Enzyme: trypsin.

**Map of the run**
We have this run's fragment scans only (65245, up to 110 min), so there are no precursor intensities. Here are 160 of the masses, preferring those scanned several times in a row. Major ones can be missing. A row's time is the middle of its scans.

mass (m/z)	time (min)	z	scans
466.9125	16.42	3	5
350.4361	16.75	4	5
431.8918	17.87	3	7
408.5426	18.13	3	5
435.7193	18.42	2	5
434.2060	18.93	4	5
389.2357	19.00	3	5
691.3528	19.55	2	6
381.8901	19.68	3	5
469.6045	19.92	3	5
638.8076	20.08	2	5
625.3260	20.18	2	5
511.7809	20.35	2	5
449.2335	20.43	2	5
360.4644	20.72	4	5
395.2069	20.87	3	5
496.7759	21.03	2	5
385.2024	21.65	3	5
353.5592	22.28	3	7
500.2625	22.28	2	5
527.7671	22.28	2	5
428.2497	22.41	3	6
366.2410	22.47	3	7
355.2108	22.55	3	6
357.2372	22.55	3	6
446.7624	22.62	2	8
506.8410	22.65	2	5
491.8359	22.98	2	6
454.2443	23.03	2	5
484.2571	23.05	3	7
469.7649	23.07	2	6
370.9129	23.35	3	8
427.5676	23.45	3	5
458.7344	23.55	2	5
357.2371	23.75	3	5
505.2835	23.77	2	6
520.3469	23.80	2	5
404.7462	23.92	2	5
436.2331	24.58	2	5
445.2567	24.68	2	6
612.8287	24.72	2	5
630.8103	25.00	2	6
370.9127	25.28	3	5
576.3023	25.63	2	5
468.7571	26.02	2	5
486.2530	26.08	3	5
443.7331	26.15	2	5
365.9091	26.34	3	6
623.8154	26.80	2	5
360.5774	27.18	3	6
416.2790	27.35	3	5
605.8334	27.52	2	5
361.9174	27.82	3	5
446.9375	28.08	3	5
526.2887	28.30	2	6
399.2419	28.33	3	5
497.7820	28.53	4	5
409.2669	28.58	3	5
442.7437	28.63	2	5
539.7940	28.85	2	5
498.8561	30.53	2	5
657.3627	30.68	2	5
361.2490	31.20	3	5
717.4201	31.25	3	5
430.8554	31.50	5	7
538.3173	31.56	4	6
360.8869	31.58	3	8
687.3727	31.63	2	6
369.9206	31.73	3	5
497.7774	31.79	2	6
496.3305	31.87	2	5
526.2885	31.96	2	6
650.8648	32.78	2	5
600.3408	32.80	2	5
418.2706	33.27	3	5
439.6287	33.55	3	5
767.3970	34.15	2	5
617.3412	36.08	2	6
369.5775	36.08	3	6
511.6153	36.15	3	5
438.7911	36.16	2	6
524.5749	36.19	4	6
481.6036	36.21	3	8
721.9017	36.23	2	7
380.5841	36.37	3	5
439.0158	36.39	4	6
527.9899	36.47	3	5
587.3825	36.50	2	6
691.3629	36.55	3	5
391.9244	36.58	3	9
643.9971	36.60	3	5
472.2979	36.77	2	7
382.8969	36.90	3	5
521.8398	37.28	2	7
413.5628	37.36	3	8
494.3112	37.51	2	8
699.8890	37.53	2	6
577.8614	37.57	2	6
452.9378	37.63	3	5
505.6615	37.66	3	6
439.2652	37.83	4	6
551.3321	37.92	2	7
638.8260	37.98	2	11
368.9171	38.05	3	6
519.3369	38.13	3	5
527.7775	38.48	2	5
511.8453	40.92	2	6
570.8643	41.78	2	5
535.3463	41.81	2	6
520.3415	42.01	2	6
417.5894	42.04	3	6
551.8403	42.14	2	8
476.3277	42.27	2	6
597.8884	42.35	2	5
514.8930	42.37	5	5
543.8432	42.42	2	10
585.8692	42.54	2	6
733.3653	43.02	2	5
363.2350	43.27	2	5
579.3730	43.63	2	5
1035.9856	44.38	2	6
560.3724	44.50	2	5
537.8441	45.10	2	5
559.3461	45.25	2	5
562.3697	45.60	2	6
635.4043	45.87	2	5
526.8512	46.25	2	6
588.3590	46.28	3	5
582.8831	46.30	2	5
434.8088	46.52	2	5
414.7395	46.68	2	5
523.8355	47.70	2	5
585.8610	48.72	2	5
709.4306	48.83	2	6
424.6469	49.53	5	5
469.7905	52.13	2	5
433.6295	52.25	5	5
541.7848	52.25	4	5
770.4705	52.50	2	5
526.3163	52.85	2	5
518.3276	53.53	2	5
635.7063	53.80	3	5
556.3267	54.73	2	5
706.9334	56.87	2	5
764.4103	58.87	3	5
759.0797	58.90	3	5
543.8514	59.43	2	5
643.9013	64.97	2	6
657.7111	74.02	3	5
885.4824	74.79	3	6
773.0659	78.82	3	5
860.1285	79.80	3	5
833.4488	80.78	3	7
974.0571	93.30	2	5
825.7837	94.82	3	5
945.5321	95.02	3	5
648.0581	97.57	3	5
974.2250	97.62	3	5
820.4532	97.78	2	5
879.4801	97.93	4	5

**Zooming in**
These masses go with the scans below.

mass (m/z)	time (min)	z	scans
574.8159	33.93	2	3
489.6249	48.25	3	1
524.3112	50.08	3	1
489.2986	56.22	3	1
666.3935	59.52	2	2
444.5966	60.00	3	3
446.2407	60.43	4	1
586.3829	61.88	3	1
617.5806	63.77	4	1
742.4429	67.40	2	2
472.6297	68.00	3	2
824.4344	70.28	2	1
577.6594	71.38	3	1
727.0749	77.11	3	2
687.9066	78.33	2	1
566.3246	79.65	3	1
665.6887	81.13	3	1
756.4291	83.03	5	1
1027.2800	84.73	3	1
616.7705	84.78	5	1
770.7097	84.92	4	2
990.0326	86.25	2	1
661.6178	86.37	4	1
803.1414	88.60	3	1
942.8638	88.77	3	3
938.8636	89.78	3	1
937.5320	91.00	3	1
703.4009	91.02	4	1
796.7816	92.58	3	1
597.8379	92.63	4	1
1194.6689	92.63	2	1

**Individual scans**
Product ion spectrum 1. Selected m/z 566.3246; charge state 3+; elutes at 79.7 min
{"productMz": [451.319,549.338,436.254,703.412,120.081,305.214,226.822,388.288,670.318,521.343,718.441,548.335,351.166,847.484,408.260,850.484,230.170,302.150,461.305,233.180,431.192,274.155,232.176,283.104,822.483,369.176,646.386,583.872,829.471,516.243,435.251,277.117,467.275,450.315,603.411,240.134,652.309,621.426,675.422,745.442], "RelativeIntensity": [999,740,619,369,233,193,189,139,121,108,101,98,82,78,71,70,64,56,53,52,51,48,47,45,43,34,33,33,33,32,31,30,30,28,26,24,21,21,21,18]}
Assignment: [+304.2071]-MIPGFED[-18.0106]GIK[+304.2071]
Certainty: 85%
Fragment matches: 120.081 -> Imm-F, 277.117 -> internal FE, 302.150 -> internal PGF, 305.214 -> whole tag, 408.260 -> a1, 431.192 -> internal PGFE, 436.254 -> b1, 451.319 -> y1, 521.343 -> a2, 549.338 -> b2, 603.411 -> y3-H2O, 621.426 -> y3, 646.386 -> b3, 675.422 -> a4, 703.412 -> b4, 718.441 -> y4, 822.483 -> a5, 829.471 -> y5-H2O, 847.484 -> y5, 850.484 -> b5

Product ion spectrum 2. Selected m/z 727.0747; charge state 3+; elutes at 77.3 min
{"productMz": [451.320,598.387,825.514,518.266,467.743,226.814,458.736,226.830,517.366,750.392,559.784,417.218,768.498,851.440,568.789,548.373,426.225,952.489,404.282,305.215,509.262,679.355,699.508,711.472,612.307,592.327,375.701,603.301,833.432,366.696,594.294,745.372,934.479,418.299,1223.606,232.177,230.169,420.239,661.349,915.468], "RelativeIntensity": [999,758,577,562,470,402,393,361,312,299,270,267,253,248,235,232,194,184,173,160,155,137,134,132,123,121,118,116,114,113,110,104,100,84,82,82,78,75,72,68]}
Assignment: [+304.2071]-DATSATTTTSLGGLFK[+304.2071]
Certainty: 99%
Fragment matches: 305.215 -> whole tag, 420.239 -> b1, 451.320 -> y1, 592.327 -> b3, 598.387 -> y2, 661.349 -> b4-H2O, 679.355 -> b4, 711.472 -> y3, 750.392 -> b5, 768.498 -> y4, 825.514 -> y5, 833.432 -> b6-H2O, 851.440 -> b6, 934.479 -> b7-H2O, 952.489 -> b7, 1223.606 -> b10-H2O

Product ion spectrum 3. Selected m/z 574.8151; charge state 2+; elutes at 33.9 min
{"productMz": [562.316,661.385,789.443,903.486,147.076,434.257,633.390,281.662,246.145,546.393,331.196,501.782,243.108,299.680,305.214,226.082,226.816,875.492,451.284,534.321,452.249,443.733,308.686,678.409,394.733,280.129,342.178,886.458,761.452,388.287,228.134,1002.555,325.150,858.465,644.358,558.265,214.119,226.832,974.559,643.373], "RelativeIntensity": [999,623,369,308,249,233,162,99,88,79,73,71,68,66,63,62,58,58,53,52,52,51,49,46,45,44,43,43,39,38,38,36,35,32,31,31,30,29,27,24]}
Assignment: [+304.2071]-EQVQNVQ
Certainty: 99%
Fragment matches: 147.076 -> y1, 214.119 -> internal NV, 228.134 -> y2-H2O, 243.108 -> internal QN, 246.145 -> y2, 305.214 -> whole tag, 342.178 -> y3-H2O, 434.257 -> b1, 534.321 -> a2, 562.316 -> b2, 633.390 -> a3, 643.373 -> b3-H2O, 644.358 -> b3-NH3, 661.385 -> b3, 761.452 -> a4, 789.443 -> b4, 875.492 -> a5, 886.458 -> b5-NH3, 903.486 -> b5, 974.559 -> a6, 1002.555 -> b6

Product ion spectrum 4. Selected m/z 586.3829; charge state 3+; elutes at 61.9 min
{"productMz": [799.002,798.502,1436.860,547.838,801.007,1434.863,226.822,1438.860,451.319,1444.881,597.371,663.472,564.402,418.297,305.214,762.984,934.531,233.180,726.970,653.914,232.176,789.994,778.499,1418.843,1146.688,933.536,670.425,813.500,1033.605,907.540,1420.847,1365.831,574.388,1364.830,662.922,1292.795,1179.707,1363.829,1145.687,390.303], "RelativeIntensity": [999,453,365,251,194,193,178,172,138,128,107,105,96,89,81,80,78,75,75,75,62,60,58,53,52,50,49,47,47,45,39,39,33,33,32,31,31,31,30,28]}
Assignment: [+304.2071]-LK[+304.2071]EDVLK[+304.2071]
Certainty: 99%
Fragment matches: 305.214 -> whole tag, 390.303 -> a1, 418.297 -> b1, 451.319 -> y1, 547.838 -> b4++, 564.402 -> y2, 597.371 -> b5++, 653.914 -> b6++, 663.472 -> y3, 670.425 -> y6++, 778.499 -> y4, 907.540 -> y5

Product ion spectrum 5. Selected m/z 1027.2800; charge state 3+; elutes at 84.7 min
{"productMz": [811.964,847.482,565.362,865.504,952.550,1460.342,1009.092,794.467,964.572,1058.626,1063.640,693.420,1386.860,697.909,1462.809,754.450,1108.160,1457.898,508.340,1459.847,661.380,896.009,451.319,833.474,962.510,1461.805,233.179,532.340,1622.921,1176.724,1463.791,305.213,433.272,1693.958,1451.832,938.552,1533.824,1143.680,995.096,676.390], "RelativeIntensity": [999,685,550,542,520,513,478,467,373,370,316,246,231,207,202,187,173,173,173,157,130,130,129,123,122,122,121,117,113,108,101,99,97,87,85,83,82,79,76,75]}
Assignment: [+304.2071]-GAVETAEK[+304.2071]LDAPLIVVATQGGK[+304.2071]
Certainty: 99%
Fragment matches: 305.213 -> whole tag, 433.272 -> b2, 451.319 -> y1, 508.340 -> y2, 532.340 -> b3, 565.362 -> y3, 661.380 -> b4, 676.390 -> y4-NH3, 693.420 -> y4, 697.909 -> b8++, 754.450 -> b9++, 794.467 -> y5, 811.964 -> b10++, 833.474 -> b6, 847.482 -> b11++, 865.504 -> y6, 896.009 -> b12++, 952.550 -> b13++, 962.510 -> b7, 964.572 -> y7, 1009.092 -> b14++, 1058.626 -> b15++, 1063.640 -> y8, 1108.160 -> b16++, 1143.680 -> b17++, 1176.724 -> y9, 1386.860 -> y11, 1457.898 -> y12, 1622.921 -> b10, 1693.958 -> b11

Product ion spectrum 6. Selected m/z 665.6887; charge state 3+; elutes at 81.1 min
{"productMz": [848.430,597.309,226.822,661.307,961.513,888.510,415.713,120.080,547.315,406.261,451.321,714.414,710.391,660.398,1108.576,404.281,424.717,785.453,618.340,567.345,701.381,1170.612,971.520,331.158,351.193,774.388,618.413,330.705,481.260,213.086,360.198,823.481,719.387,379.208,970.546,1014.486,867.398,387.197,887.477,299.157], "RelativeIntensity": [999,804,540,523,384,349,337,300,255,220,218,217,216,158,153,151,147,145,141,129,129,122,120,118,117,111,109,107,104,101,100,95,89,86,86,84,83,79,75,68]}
Assignment: [+304.2071]-TPDTELFLLPGM[+15.9949]ANR
Certainty: 99%
Fragment matches: 120.080 -> Imm-F, 299.157 -> y6-CH4SO++, 331.158 -> y6++, 360.198 -> y3, 406.261 -> b1, 597.309 -> y6-CH4SO, 618.340 -> b3, 661.307 -> y6, 701.381 -> b4-H2O, 710.391 -> y7-CH4SO, 719.387 -> b4, 774.388 -> y7, 823.481 -> y8-CH4SO, 848.430 -> b5, 887.477 -> y8, 961.513 -> b6, 970.546 -> y9-CH4SO, 1108.576 -> b7

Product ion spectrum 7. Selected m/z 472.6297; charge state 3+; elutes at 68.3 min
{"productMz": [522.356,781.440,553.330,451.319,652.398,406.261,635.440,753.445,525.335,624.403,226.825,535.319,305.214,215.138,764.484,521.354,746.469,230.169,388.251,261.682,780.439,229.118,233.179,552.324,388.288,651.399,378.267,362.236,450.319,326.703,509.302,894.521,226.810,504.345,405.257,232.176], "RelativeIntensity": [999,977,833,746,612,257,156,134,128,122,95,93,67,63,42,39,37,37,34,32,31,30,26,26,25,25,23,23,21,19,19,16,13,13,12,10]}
Assignment: [+304.2071]-TFVEIAK[+304.2071]
Certainty: 99%
Fragment matches: 229.118 -> internal VE, 261.682 -> y2++, 305.214 -> whole tag, 378.267 -> a1, 406.261 -> b1, 451.319 -> y1, 504.345 -> y2-H2O, 522.356 -> y2, 525.335 -> a2, 535.319 -> b2-H2O, 553.330 -> b2, 624.403 -> a3, 635.440 -> y3, 652.398 -> b3, 746.469 -> y4-H2O, 753.445 -> a4, 764.484 -> y4, 781.440 -> b4, 894.521 -> b5

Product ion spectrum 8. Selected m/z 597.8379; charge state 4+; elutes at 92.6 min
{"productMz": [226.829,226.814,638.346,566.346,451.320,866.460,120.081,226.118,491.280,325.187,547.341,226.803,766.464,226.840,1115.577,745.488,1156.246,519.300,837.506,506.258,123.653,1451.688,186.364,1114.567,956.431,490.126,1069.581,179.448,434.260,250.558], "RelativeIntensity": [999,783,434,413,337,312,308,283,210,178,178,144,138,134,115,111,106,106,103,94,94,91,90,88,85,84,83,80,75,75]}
Assignment: [+304.2071]-DAFLDFTPQVLASLDK[+304.2071]
Certainty: 99%
Fragment matches: 120.081 -> Imm-F, 325.187 -> internal PQV, 451.320 -> y1, 491.280 -> b2, 566.346 -> y2, 638.346 -> b3, 766.464 -> y4, 837.506 -> y5, 866.460 -> b5, 1114.567 -> b7, 1115.577 -> b7 isotope

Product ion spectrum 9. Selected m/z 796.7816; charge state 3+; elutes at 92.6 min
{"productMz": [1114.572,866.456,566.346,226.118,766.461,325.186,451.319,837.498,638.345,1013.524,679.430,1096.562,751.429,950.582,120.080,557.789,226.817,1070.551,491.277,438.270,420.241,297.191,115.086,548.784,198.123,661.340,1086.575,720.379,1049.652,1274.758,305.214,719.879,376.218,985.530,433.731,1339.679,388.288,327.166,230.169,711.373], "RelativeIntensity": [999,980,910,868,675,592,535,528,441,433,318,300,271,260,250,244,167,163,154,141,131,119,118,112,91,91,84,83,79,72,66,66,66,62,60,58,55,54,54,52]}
The same neutral mass as scan 8, at another charge and at about the same time. The peaks in common include scan 8's b2, b3, b5, b7, y1, y2, y4 and y5.
Assignment: [+304.2071]-DAFLDFTPQVLASLDK[+304.2071]
Certainty: 99%
Fragment matches: 120.080 -> Imm-F, 198.123 -> internal PQ-CO, 226.118 -> internal PQ, 305.214 -> whole tag, 325.186 -> internal PQV, 327.166 -> internal TPQ, 420.241 -> b1, 438.270 -> internal PQVL, 451.319 -> y1, 491.277 -> b2, 566.346 -> y2, 638.345 -> b3, 679.430 -> y3, 751.429 -> b4, 766.461 -> y4, 837.498 -> y5, 866.456 -> b5, 950.582 -> y6, 985.530 -> a6, 1013.524 -> b6, 1049.652 -> y7, 1086.575 -> a7, 1096.562 -> b7-H2O, 1114.572 -> b7, 1274.758 -> y9, 1339.679 -> b9

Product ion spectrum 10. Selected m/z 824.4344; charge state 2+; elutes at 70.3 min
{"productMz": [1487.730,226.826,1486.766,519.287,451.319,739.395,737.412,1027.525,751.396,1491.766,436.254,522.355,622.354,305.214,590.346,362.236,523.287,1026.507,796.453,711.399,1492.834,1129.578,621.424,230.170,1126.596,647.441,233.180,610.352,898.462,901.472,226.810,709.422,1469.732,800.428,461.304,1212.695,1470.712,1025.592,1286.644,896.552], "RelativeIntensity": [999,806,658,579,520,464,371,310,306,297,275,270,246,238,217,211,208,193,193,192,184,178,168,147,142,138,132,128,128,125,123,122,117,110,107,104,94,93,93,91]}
Assignment: [+304.2071]-GFGYATLDISSGR
Certainty: 90%
Fragment matches: 305.214 -> whole tag, 362.236 -> b1, 519.287 -> y5, 800.428 -> b5, 901.472 -> b6, 1129.578 -> b8, 1286.644 -> y12
Probably co-isolated: [+304.2071]-MSVEFQVAK[+304.2071], 2+, precursor 823.97. Ions: 451.319 -> y1, 522.355 -> y2, 523.287 -> b2, 621.424 -> y3, 622.354 -> b3, 751.396 -> b4, 896.552 -> y5, 898.462 -> b5, 1025.592 -> y6

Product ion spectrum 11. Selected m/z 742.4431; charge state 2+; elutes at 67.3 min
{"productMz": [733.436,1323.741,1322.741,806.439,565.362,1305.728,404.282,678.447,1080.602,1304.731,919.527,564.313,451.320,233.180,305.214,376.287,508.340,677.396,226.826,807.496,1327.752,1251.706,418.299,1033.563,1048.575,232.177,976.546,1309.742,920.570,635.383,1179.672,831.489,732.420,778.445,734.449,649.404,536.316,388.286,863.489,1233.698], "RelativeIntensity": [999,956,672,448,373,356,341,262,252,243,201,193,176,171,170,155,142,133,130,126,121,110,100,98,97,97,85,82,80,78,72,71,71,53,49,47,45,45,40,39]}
Assignment: [+304.2071]-VC[+57.0215]LELGGK[+304.2071]
Certainty: 99%
Fragment matches: 305.214 -> whole tag, 376.287 -> a1, 404.282 -> b1, 451.320 -> y1, 508.340 -> y2, 536.316 -> a2, 564.313 -> b2, 565.362 -> y3, 649.404 -> a3, 677.396 -> b3, 678.447 -> y4, 733.436 -> prec-H2O++, 778.445 -> a4, 806.439 -> b4, 807.496 -> y5, 919.527 -> b5, 920.570 -> y6, 976.546 -> b6, 1033.563 -> b7, 1080.602 -> y7

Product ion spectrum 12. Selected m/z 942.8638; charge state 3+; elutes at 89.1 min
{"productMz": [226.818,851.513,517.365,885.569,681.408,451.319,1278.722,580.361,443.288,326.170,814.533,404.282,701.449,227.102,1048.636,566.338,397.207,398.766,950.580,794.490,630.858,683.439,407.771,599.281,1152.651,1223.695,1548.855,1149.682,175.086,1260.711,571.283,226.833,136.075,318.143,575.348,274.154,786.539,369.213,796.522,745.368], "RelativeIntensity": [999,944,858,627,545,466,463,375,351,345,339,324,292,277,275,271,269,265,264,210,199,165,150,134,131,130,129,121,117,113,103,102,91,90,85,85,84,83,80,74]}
Assignment: [+304.2071]-VIPSIAYTEPEVAW[+15.9949]VGLTEK[+304.2071]
Certainty: 90%
Fragment matches: 136.075 -> Imm-Y, 227.102 -> internal EP, 326.170 -> internal PEV, 369.213 -> internal PSIA, 397.207 -> internal PEVA, 404.282 -> b1, 451.319 -> y1, 517.365 -> b2, 580.361 -> y2, 599.281 -> internal PEVAW[+15.9949], 681.408 -> y3, 683.439 -> b4-H2O, 701.449 -> b4, 786.539 -> a5, 794.490 -> y4, 796.522 -> b5-H2O, 814.533 -> b5, 851.513 -> y5, 885.569 -> b6, 950.580 -> y6, 1048.636 -> b7, 1149.682 -> b8, 1152.651 -> y7, 1223.695 -> y8, 1260.711 -> b9-H2O, 1278.722 -> b9, 1548.855 -> y11

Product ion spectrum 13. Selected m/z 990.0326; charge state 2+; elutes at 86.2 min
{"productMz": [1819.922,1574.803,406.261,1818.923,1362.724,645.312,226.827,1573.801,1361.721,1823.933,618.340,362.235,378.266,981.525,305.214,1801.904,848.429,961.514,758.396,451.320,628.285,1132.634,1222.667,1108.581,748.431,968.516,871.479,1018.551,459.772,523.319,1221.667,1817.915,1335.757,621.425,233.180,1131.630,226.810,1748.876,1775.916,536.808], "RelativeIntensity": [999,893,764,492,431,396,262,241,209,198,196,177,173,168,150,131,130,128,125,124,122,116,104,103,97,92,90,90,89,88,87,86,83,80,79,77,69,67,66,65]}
Relative to scan 6, the neutral mass is about 15.99 Da lighter. The peaks in common include that scan's b1, b3, b5, b6 and b7. Moved by the same mass: scan 6's y6 to 645.312, y7 to 758.396, y8 to 871.479.
Assignment: [+304.2071]-TPDTELFLLPGMANR
Certainty: 99%
Fragment matches: 305.214 -> whole tag, 378.266 -> a1, 406.261 -> b1, 618.340 -> b3, 628.285 -> y6-NH3, 645.312 -> y6, 758.396 -> y7, 848.429 -> b5, 871.479 -> y8, 961.514 -> b6, 981.525 -> prec-NH3++, 1018.551 -> y9, 1108.581 -> b7, 1131.630 -> y10, 1221.667 -> b8, 1222.667 -> b8 isotope, 1361.721 -> y12, 1573.801 -> y14

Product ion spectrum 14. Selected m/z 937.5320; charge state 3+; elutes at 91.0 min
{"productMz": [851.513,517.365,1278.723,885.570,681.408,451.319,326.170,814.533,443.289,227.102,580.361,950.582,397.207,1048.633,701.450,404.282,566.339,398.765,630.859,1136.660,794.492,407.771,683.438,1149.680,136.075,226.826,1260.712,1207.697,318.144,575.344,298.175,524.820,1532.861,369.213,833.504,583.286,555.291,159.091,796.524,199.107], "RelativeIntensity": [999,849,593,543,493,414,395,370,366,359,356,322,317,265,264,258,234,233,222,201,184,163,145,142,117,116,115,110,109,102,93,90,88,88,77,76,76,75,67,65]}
Compared with scan 12, this peptide measures about 16.00 Da lighter. Recurring here: that scan's b8, b9, y1, y2, y3, y4, y5 and y6. Shifted by that mass: scan 12's y7 to 1136.660, y8 to 1207.697, y11 to 1532.861.
Assignment: [+304.2071]-VIPSIAYTEPEVAWVGLTEK[+304.2071]
Certainty: 99%
Fragment matches: 136.075 -> Imm-Y, 159.091 -> Imm-W, 199.107 -> internal EP-CO, 227.102 -> internal EP, 298.175 -> internal IPS, 326.170 -> internal PEV, 369.213 -> internal PSIA, 397.207 -> internal PEVA, 404.282 -> b1, 451.319 -> y1, 517.365 -> b2, 580.361 -> y2, 583.286 -> internal PEVAW, 681.408 -> y3, 683.438 -> b4-H2O, 701.450 -> b4, 794.492 -> y4, 796.524 -> b5-H2O, 814.533 -> b5, 833.504 -> y5-H2O, 851.513 -> y5, 885.570 -> b6, 950.582 -> y6, 1048.633 -> b7, 1136.660 -> y7, 1149.680 -> b8, 1207.697 -> y8, 1260.712 -> b9-H2O, 1278.723 -> b9, 1532.861 -> y11

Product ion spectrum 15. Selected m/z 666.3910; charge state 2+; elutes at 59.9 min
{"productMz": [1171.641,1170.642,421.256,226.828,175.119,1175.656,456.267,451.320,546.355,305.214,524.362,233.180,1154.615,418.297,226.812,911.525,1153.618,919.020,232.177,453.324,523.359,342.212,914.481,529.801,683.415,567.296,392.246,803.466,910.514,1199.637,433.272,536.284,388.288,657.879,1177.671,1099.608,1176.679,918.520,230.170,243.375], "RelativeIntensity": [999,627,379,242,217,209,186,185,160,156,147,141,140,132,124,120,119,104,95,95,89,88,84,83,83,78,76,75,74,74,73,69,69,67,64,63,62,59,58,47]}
Assignment: [+304.2071]-LQHIDFVR
Certainty: 99%
Fragment matches: 175.119 -> y1, 305.214 -> whole tag, 418.297 -> b1, 421.256 -> y3, 456.267 -> b5++, 529.801 -> b6++, 536.284 -> y4, 546.355 -> b2, 657.879 -> prec-NH3++, 683.415 -> b3, 911.525 -> b5, 914.481 -> y7

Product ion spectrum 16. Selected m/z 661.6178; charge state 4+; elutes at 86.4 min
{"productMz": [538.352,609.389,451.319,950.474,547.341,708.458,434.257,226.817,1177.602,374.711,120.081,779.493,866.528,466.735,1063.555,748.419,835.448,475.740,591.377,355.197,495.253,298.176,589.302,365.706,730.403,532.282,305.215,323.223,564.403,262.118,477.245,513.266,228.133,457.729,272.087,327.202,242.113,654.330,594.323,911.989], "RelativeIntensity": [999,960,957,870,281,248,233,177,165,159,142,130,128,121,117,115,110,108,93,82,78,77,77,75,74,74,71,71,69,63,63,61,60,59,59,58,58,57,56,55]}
Assignment: [+304.2071]-ELNSSDLNFVSGPLSAVASK[+304.2071]
Certainty: 99%
Fragment matches: 120.081 -> Imm-F, 228.133 -> internal LN, 242.113 -> internal SGP, 262.118 -> internal NF, 298.176 -> internal PLS, 305.215 -> whole tag, 355.197 -> internal SGPL, 434.257 -> b1, 451.319 -> y1, 538.352 -> y2, 547.341 -> b2, 591.377 -> y3-H2O, 609.389 -> y3, 708.458 -> y4, 730.403 -> b4-H2O, 748.419 -> b4, 779.493 -> y5, 835.448 -> b5, 866.528 -> y6, 950.474 -> b6, 1063.555 -> b7, 1177.602 -> b8

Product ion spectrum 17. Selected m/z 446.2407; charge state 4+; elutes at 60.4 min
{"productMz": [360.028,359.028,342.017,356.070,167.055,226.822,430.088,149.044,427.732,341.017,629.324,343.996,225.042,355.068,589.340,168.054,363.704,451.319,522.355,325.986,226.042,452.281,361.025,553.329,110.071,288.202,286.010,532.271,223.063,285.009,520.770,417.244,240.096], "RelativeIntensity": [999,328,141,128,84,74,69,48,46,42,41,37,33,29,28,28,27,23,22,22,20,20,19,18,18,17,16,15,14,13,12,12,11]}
Assignment: [+304.2071]-FHHQWLPDELR
Certainty: 90%
Fragment matches: 110.071 -> Imm-H, 288.202 -> y2, 363.704 -> b3++, 417.244 -> y3, 427.732 -> b4++, 452.281 -> b1, 520.770 -> b5++, 532.271 -> y4, 589.340 -> b2, 629.324 -> y5

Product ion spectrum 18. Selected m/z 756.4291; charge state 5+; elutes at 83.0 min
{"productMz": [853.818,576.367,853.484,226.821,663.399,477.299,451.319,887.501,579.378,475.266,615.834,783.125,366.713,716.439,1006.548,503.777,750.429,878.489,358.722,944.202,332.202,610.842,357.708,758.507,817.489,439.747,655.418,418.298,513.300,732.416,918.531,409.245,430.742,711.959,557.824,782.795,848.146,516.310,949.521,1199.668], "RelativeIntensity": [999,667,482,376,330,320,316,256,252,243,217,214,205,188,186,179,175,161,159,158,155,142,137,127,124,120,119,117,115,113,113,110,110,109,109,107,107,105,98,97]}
Assignment: [+304.2071]-TAVSSQAGLTPDAGNIK[+304.2071]GEILDITTHQK[+304.2071]
Certainty: 99%
Fragment matches: 358.722 -> y3++, 409.245 -> y4++, 451.319 -> y1, 477.299 -> b2, 516.310 -> y6++, 576.367 -> b3, 579.378 -> y2, 663.399 -> b4, 716.439 -> y3, 732.416 -> b5-H2O, 750.429 -> b5, 782.795 -> y16+++, 783.125 -> y16+++ isotope, 817.489 -> y4, 853.484 -> y18+++, 853.818 -> y18+++ isotope, 878.489 -> b6, 918.531 -> y5, 949.521 -> b7, 1006.548 -> b8

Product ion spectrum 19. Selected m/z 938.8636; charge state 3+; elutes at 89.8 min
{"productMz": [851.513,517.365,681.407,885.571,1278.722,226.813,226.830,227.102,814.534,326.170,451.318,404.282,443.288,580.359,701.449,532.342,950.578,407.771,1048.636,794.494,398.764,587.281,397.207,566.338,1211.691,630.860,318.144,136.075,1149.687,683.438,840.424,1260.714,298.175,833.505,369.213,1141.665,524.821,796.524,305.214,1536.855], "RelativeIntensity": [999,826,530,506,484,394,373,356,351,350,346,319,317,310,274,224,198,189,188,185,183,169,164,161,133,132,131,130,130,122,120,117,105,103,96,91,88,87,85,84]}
Relative to scan 14, this peptide measures about 3.99 Da heavier. Shared peaks include scan 14's b8, b9, y1, y2, y3, y4, y5 and y6. Shifted by that mass: that scan's y8 to 1211.691, y11 to 1536.855.
Assignment: [+304.2071]-VIPSIAYTEPEVAW[+3.9949]VGLTEK[+304.2071]
Certainty: 90%
Fragment matches: 136.075 -> Imm-Y, 227.102 -> internal EP, 298.175 -> internal IPS, 305.214 -> whole tag, 326.170 -> internal PEV, 369.213 -> internal PSIA, 397.207 -> internal PEVA, 404.282 -> b1, 451.318 -> y1, 517.365 -> b2, 580.359 -> y2, 587.281 -> internal PEVAW[+3.9949], 681.407 -> y3, 683.438 -> b4-H2O, 701.449 -> b4, 794.494 -> y4, 796.524 -> b5-H2O, 814.534 -> b5, 833.505 -> y5-H2O, 851.513 -> y5, 885.571 -> b6, 950.578 -> y6, 1048.636 -> b7, 1149.687 -> b8, 1211.691 -> y8, 1260.714 -> b9-H2O, 1278.722 -> b9, 1536.855 -> y11

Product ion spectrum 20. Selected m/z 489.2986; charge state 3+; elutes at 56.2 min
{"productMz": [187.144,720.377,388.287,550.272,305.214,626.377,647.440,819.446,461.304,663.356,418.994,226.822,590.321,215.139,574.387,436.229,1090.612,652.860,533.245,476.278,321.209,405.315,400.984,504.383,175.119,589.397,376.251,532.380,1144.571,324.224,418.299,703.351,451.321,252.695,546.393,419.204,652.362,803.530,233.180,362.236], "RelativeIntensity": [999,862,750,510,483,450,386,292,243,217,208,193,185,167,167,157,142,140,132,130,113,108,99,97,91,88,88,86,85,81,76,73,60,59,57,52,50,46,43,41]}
Assignment: TIK[+304.2071]VGINGFGR
Certainty: 99%
Fragment matches: 175.119 -> y1, 187.144 -> a2, 215.139 -> b2, 305.214 -> whole tag, 324.224 -> b3++, 419.204 -> y4-NH3, 436.229 -> y4, 504.383 -> internal K[+304.2071]V-CO, 532.380 -> internal K[+304.2071]V, 533.245 -> y5-NH3, 546.393 -> internal IK[+304.2071], 550.272 -> y5, 589.397 -> internal K[+304.2071]VG, 626.377 -> y9++, 647.440 -> b3, 663.356 -> y6, 703.351 -> y7-NH3, 720.377 -> y7, 803.530 -> b5, 819.446 -> y8

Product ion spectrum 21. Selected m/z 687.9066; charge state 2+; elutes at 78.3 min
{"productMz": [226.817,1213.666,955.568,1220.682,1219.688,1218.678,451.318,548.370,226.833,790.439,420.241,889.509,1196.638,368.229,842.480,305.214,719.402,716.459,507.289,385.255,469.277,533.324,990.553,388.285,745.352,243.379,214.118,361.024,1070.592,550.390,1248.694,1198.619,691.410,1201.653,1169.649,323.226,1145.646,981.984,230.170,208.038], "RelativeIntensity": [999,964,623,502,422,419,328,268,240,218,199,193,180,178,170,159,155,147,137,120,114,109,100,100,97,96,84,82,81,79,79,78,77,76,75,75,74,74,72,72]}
Assignment: [+304.2071]-DIWAVTPIR
Certainty: 99%
Fragment matches: 305.214 -> whole tag, 368.229 -> y3-NH3, 385.255 -> y3, 420.241 -> b1, 469.277 -> y4-NH3, 533.324 -> b2, 691.410 -> a3, 719.402 -> b3, 790.439 -> b4, 842.480 -> y7, 889.509 -> b5, 955.568 -> y8, 990.553 -> b6

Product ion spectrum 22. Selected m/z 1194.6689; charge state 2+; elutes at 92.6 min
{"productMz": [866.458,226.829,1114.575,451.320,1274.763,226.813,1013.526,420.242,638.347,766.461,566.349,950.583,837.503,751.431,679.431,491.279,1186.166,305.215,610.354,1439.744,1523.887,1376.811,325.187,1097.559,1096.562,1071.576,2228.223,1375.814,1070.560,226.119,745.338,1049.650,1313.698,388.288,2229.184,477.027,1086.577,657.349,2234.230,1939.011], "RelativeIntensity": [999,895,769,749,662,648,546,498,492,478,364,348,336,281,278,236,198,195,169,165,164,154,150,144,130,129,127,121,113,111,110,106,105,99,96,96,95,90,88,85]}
The same neutral mass as scan 9, in a different charge state and at about the same time. Recurring here: that scan's y1, y2, y3, y4, y5, y6, y7 and y9.
Assignment: [+304.2071]-DAFLDFTPQVLASLDK[+304.2071]
Certainty: 99%
Fragment matches: 226.119 -> internal PQ, 305.215 -> whole tag, 325.187 -> internal PQV, 420.242 -> b1, 451.320 -> y1, 491.279 -> b2, 566.349 -> y2, 610.354 -> a3, 638.347 -> b3, 679.431 -> y3, 751.431 -> b4, 766.461 -> y4, 837.503 -> y5, 866.458 -> b5, 950.583 -> y6, 1013.526 -> b6, 1049.650 -> y7, 1086.577 -> a7, 1096.562 -> b7-H2O, 1097.559 -> b7-H2O isotope, 1114.575 -> b7, 1186.166 -> prec-NH3++, 1274.763 -> y9, 1375.814 -> y10, 1376.811 -> y10 isotope

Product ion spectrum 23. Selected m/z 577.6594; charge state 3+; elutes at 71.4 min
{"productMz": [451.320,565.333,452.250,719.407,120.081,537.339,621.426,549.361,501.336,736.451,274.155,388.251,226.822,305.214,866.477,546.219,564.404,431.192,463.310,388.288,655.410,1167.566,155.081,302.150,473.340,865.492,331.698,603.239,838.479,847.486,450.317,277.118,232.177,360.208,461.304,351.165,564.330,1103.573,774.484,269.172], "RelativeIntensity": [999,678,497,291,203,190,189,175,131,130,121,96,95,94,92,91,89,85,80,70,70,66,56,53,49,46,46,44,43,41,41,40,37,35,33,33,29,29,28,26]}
Assignment: [+304.2071]-M[+15.9949]IPGFEDGIK[+304.2071]
Certainty: 99%
Fragment matches: 120.081 -> Imm-F, 155.081 -> internal PG, 277.118 -> internal FE, 302.150 -> internal PGF, 305.214 -> whole tag, 431.192 -> internal PGFE, 451.320 -> y1, 452.250 -> b1, 501.336 -> b2-CH4SO, 537.339 -> a2, 546.219 -> internal PGFED, 564.404 -> y2, 565.333 -> b2, 603.239 -> internal PGFEDG, 621.426 -> y3, 655.410 -> b4-CH4SO, 719.407 -> b4, 736.451 -> y4, 838.479 -> a5, 847.486 -> y5-H2O, 865.492 -> y5, 866.477 -> b5, 1103.573 -> b8-CH4SO, 1167.566 -> b8

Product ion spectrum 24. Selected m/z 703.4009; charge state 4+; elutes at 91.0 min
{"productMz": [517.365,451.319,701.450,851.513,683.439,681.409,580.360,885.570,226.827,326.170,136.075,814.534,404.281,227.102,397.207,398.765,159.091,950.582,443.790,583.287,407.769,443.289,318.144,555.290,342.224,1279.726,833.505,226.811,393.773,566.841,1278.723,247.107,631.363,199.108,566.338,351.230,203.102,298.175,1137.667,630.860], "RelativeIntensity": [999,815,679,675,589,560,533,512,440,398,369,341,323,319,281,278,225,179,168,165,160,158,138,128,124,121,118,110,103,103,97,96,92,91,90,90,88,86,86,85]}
The same neutral mass as scan 14, at another charge and at about the same time. Recurring here: that scan's b5, b6, b9, y1, y2, y3, y5 and y6.
Assignment: [+304.2071]-VIPSIAYTEPEVAWVGLTEK[+304.2071]
Certainty: 99%
Fragment matches: 136.075 -> Imm-Y, 159.091 -> Imm-W, 199.108 -> internal EP-CO, 227.102 -> internal EP, 298.175 -> internal IPS, 326.170 -> internal PEV, 397.207 -> internal PEVA, 404.281 -> b1, 451.319 -> y1, 517.365 -> b2, 580.360 -> y2, 583.287 -> internal PEVAW, 681.409 -> y3, 683.439 -> b4-H2O, 701.450 -> b4, 814.534 -> b5, 833.505 -> y5-H2O, 851.513 -> y5, 885.570 -> b6, 950.582 -> y6, 1278.723 -> b9, 1279.726 -> b9 isotope

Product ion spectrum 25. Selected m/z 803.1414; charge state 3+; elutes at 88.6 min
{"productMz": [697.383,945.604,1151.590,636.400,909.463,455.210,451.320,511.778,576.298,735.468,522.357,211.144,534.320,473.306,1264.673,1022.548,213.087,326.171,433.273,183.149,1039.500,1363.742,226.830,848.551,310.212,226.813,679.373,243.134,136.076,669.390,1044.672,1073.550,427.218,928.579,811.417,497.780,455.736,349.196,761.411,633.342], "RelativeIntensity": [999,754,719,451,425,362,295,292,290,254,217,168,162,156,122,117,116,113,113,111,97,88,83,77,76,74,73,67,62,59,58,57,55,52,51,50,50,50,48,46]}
Assignment: [+304.2071]-QTYPDLEIVVPLVNAK[+304.2071]
Certainty: 99%
Fragment matches: 136.076 -> Imm-Y, 183.149 -> internal PL-CO, 211.144 -> internal PL, 213.087 -> internal PD, 243.134 -> internal LE, 310.212 -> internal VPL, 326.171 -> internal PDL, 433.273 -> b1, 451.320 -> y1, 455.210 -> internal PDLE, 473.306 -> y6++, 522.357 -> y2, 534.320 -> b2, 636.400 -> y3, 669.390 -> a3, 679.373 -> b3-H2O, 697.383 -> b3, 735.468 -> y4, 848.551 -> y5, 909.463 -> b5, 928.579 -> y6-NH3, 945.604 -> y6, 1022.548 -> b6, 1044.672 -> y7, 1151.590 -> b7, 1264.673 -> b8, 1363.742 -> b9
Probably co-isolated: [+304.2071]-NLNDYDLALYVANWPAPR, 3+, precursor 803.76. Ions: 761.411 -> b4, 811.417 -> y7, 1039.500 -> b6, 1073.550 -> y9

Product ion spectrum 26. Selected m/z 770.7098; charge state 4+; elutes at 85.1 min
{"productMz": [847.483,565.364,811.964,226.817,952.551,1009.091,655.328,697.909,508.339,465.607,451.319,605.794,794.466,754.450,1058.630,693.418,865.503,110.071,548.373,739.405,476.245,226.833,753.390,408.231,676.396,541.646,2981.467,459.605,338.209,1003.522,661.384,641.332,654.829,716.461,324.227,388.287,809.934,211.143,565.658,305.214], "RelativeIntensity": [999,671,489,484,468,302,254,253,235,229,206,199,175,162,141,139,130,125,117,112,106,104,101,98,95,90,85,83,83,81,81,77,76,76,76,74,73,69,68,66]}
The same neutral mass as scan 5, at another charge and at about the same time. Recurring here: scan 5's b14++, b15++, y1, y2, y3, y4, y5 and y6.
Assignment: [+304.2071]-GAVETAEK[+304.2071]LDAPLIVVATQGGK[+304.2071]
Certainty: 99%
Fragment matches: 211.143 -> internal PL, 305.214 -> whole tag, 324.227 -> internal PLI, 451.319 -> y1, 508.339 -> y2, 565.364 -> y3, 661.384 -> b4, 676.396 -> y4-NH3, 693.418 -> y4, 697.909 -> b8++, 754.450 -> b9++, 794.466 -> y5, 811.964 -> b10++, 847.483 -> b11++, 865.503 -> y6, 952.551 -> b13++, 1009.091 -> b14++, 1058.630 -> b15++

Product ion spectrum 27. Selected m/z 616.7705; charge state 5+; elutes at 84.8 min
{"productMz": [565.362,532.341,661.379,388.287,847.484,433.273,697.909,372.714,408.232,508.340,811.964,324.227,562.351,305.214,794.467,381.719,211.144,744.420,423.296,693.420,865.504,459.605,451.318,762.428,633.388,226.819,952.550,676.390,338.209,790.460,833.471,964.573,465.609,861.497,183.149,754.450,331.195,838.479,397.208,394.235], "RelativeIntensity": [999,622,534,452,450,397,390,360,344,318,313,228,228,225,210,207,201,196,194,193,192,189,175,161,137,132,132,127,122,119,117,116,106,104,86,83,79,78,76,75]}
The same neutral mass as scan 5, at another charge and at about the same time. Shared peaks include that scan's b13++, y1, y2, y3, y4, y5, y6 and y7.
Assignment: [+304.2071]-GAVETAEK[+304.2071]LDAPLIVVATQGGK[+304.2071]
Certainty: 99%
Fragment matches: 183.149 -> internal PL-CO, 211.144 -> internal PL, 305.214 -> whole tag, 324.227 -> internal PLI, 397.208 -> internal LDAP, 423.296 -> internal PLIV, 433.273 -> b2, 451.318 -> y1, 508.340 -> y2, 532.341 -> b3, 562.351 -> internal EK[+304.2071], 565.362 -> y3, 633.388 -> a4, 661.379 -> b4, 676.390 -> y4-NH3, 693.420 -> y4, 697.909 -> b8++, 744.420 -> b5-H2O, 754.450 -> b9++, 762.428 -> b5, 790.460 -> internal EK[+304.2071]LD, 794.467 -> y5, 811.964 -> b10++, 833.471 -> b6, 838.479 -> b11-H2O++, 847.484 -> b11++, 865.504 -> y6, 952.550 -> b13++, 964.573 -> y7

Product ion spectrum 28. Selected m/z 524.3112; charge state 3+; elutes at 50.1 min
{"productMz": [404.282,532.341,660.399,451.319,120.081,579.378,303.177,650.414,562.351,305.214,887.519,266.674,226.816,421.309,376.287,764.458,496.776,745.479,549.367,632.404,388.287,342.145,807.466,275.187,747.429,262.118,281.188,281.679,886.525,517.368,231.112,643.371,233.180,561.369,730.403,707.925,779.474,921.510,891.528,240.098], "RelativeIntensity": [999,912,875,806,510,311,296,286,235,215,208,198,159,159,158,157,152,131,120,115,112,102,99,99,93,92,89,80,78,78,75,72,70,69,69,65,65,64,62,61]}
Assignment: [+304.2071]-VQQFNAQK[+304.2071]
Certainty: 99%
Fragment matches: 120.081 -> Imm-F, 262.118 -> internal FN, 281.679 -> y2-NH3++, 305.214 -> whole tag, 376.287 -> a1, 404.282 -> b1, 451.319 -> y1, 532.341 -> b2, 561.369 -> y2-H2O, 562.351 -> y2-NH3, 579.378 -> y2, 632.404 -> a3, 643.371 -> b3-NH3, 650.414 -> y3, 660.399 -> b3, 747.429 -> y4-NH3, 764.458 -> y4, 779.474 -> a4, 807.466 -> b4, 921.510 -> b5

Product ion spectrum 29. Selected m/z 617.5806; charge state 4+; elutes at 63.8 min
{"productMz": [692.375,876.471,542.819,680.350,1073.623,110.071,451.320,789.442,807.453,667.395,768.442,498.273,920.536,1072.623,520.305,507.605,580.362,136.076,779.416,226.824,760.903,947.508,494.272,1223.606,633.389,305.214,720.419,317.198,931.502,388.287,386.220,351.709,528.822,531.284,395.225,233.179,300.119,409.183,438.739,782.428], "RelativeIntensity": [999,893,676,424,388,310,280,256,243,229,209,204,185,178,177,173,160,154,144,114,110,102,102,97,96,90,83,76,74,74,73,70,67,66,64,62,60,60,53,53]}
Assignment: [+304.2071]-SMEK[+304.2071]PSDHAPVWATFR
Certainty: 90%
Fragment matches: 110.071 -> Imm-H, 300.119 -> internal PSD, 305.214 -> whole tag, 438.739 -> y7++, 494.272 -> y4, 507.605 -> b8+++, 531.284 -> b9+++, 542.819 -> b4++, 680.350 -> y5, 692.375 -> b7++, 760.903 -> b8++, 779.416 -> y6, 876.471 -> y7, 947.508 -> y8
Probably co-isolated: [+304.2071]-TNLSSLYTSEK[+304.2071], 3+, precursor 617.68. Ions: 451.320 -> y1, 520.305 -> b2, 580.362 -> y2, 633.389 -> b3, 667.395 -> y3, 720.419 -> b4, 768.442 -> y4, 807.453 -> b5, 920.536 -> b6, 931.502 -> y5

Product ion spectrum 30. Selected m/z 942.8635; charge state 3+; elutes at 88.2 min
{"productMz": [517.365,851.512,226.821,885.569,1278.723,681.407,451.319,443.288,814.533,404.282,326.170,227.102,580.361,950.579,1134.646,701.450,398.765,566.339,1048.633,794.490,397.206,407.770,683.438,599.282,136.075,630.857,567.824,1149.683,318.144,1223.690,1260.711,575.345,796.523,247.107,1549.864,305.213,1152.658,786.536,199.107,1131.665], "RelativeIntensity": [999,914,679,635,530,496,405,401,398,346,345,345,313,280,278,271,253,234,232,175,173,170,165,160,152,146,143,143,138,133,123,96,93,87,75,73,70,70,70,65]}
Same precursor as scan 12. Shared peaks include that scan's y1, y2, y3, y4, y5, y6, y7 and y8.
Assignment: [+304.2071]-VIPSIAYTEPEVAW[+15.9949]VGLTEK[+304.2071]
Certainty: 90%
Fragment matches: 136.075 -> Imm-Y, 199.107 -> internal EP-CO, 227.102 -> internal EP, 305.213 -> whole tag, 326.170 -> internal PEV, 397.206 -> internal PEVA, 404.282 -> b1, 451.319 -> y1, 517.365 -> b2, 567.824 -> y7-H2O++, 580.361 -> y2, 599.282 -> internal PEVAW[+15.9949], 681.407 -> y3, 683.438 -> b4-H2O, 701.450 -> b4, 786.536 -> a5, 794.490 -> y4, 796.523 -> b5-H2O, 814.533 -> b5, 851.512 -> y5, 885.569 -> b6, 950.579 -> y6, 1048.633 -> b7, 1131.665 -> b8-H2O, 1134.646 -> y7-H2O, 1149.683 -> b8, 1152.658 -> y7, 1223.690 -> y8, 1260.711 -> b9-H2O, 1278.723 -> b9

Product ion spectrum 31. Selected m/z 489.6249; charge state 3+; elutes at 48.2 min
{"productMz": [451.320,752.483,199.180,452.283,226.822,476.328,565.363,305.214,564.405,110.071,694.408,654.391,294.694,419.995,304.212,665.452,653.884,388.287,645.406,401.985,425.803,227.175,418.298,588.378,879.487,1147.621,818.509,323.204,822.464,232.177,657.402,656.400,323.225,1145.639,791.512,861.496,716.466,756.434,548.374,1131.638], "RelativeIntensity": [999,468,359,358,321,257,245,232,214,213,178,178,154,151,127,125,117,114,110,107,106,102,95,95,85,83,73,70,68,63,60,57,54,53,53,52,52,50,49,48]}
Assignment: [+304.2071]-FIQ[+0.9840]QGHK[+304.2071]
Certainty: 95%
Fragment matches: 110.071 -> Imm-H, 294.694 -> y2++, 305.214 -> whole tag, 323.204 -> y3++, 451.320 -> y1, 452.283 -> b1, 565.363 -> b2, 588.378 -> y2, 645.406 -> y3, 694.408 -> b3, 756.434 -> y4-NH3, 822.464 -> b4, 879.487 -> b5

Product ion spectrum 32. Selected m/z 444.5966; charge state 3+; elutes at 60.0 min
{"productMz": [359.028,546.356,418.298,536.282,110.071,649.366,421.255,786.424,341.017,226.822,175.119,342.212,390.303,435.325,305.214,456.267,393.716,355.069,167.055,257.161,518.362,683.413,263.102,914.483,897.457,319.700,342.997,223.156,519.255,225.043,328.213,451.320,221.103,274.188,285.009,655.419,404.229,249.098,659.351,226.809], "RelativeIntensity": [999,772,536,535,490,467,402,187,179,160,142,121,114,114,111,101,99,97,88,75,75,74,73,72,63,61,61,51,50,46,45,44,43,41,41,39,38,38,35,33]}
Same neutral mass as scan 15, at another charge and at about the same time. Recurring here: scan 15's b1, b2, b3, b5++, y1, y3, y4 and y7.
Assignment: [+304.2071]-LQHIDFVR
Certainty: 99%
Fragment matches: 110.071 -> Imm-H, 175.119 -> y1, 257.161 -> y2-NH3, 263.102 -> internal DF, 274.188 -> y2, 305.214 -> whole tag, 342.212 -> b3++, 390.303 -> a1, 393.716 -> y6++, 404.229 -> y3-NH3, 418.298 -> b1, 421.255 -> y3, 456.267 -> b5++, 518.362 -> a2, 519.255 -> y4-NH3, 536.282 -> y4, 546.356 -> b2, 649.366 -> y5, 655.419 -> a3, 683.413 -> b3, 786.424 -> y6, 897.457 -> y7-NH3, 914.483 -> y7

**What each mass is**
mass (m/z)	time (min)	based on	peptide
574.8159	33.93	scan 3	[+304.2071]-EQVQNVQ
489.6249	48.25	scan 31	[+304.2071]-FIQ[+0.9840]QGHK[+304.2071]
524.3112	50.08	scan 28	[+304.2071]-VQQFNAQK[+304.2071]
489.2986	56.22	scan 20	TIK[+304.2071]VGINGFGR
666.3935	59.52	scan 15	[+304.2071]-LQHIDFVR
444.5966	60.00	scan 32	[+304.2071]-LQHIDFVR
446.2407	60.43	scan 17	[+304.2071]-FHHQWLPDELR
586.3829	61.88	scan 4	[+304.2071]-LK[+304.2071]EDVLK[+304.2071]
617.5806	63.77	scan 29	[+304.2071]-SMEK[+304.2071]PSDHAPVWATFR
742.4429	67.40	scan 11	[+304.2071]-VC[+57.0215]LELGGK[+304.2071]
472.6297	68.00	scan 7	[+304.2071]-TFVEIAK[+304.2071]
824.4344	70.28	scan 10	[+304.2071]-GFGYATLDISSGR
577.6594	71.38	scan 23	[+304.2071]-M[+15.9949]IPGFEDGIK[+304.2071]
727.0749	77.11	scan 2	[+304.2071]-DATSATTTTSLGGLFK[+304.2071]
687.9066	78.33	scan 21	[+304.2071]-DIWAVTPIR
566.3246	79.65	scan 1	[+304.2071]-MIPGFED[-18.0106]GIK[+304.2071]
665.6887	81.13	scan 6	[+304.2071]-TPDTELFLLPGM[+15.9949]ANR
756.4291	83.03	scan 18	[+304.2071]-TAVSSQAGLTPDAGNIK[+304.2071]GEILDITTHQK[+304.2071]
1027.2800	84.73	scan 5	[+304.2071]-GAVETAEK[+304.2071]LDAPLIVVATQGGK[+304.2071]
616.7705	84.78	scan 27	[+304.2071]-GAVETAEK[+304.2071]LDAPLIVVATQGGK[+304.2071]
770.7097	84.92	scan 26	[+304.2071]-GAVETAEK[+304.2071]LDAPLIVVATQGGK[+304.2071]
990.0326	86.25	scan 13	[+304.2071]-TPDTELFLLPGMANR
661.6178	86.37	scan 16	[+304.2071]-ELNSSDLNFVSGPLSAVASK[+304.2071]
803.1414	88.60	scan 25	[+304.2071]-QTYPDLEIVVPLVNAK[+304.2071]
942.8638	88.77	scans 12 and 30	[+304.2071]-VIPSIAYTEPEVAW[+15.9949]VGLTEK[+304.2071]
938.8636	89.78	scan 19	[+304.2071]-VIPSIAYTEPEVAW[+3.9949]VGLTEK[+304.2071]
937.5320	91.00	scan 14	[+304.2071]-VIPSIAYTEPEVAWVGLTEK[+304.2071]
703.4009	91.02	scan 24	[+304.2071]-VIPSIAYTEPEVAWVGLTEK[+304.2071]
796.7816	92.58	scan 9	[+304.2071]-DAFLDFTPQVLASLDK[+304.2071]
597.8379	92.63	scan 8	[+304.2071]-DAFLDFTPQVLASLDK[+304.2071]
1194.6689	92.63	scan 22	[+304.2071]-DAFLDFTPQVLASLDK[+304.2071]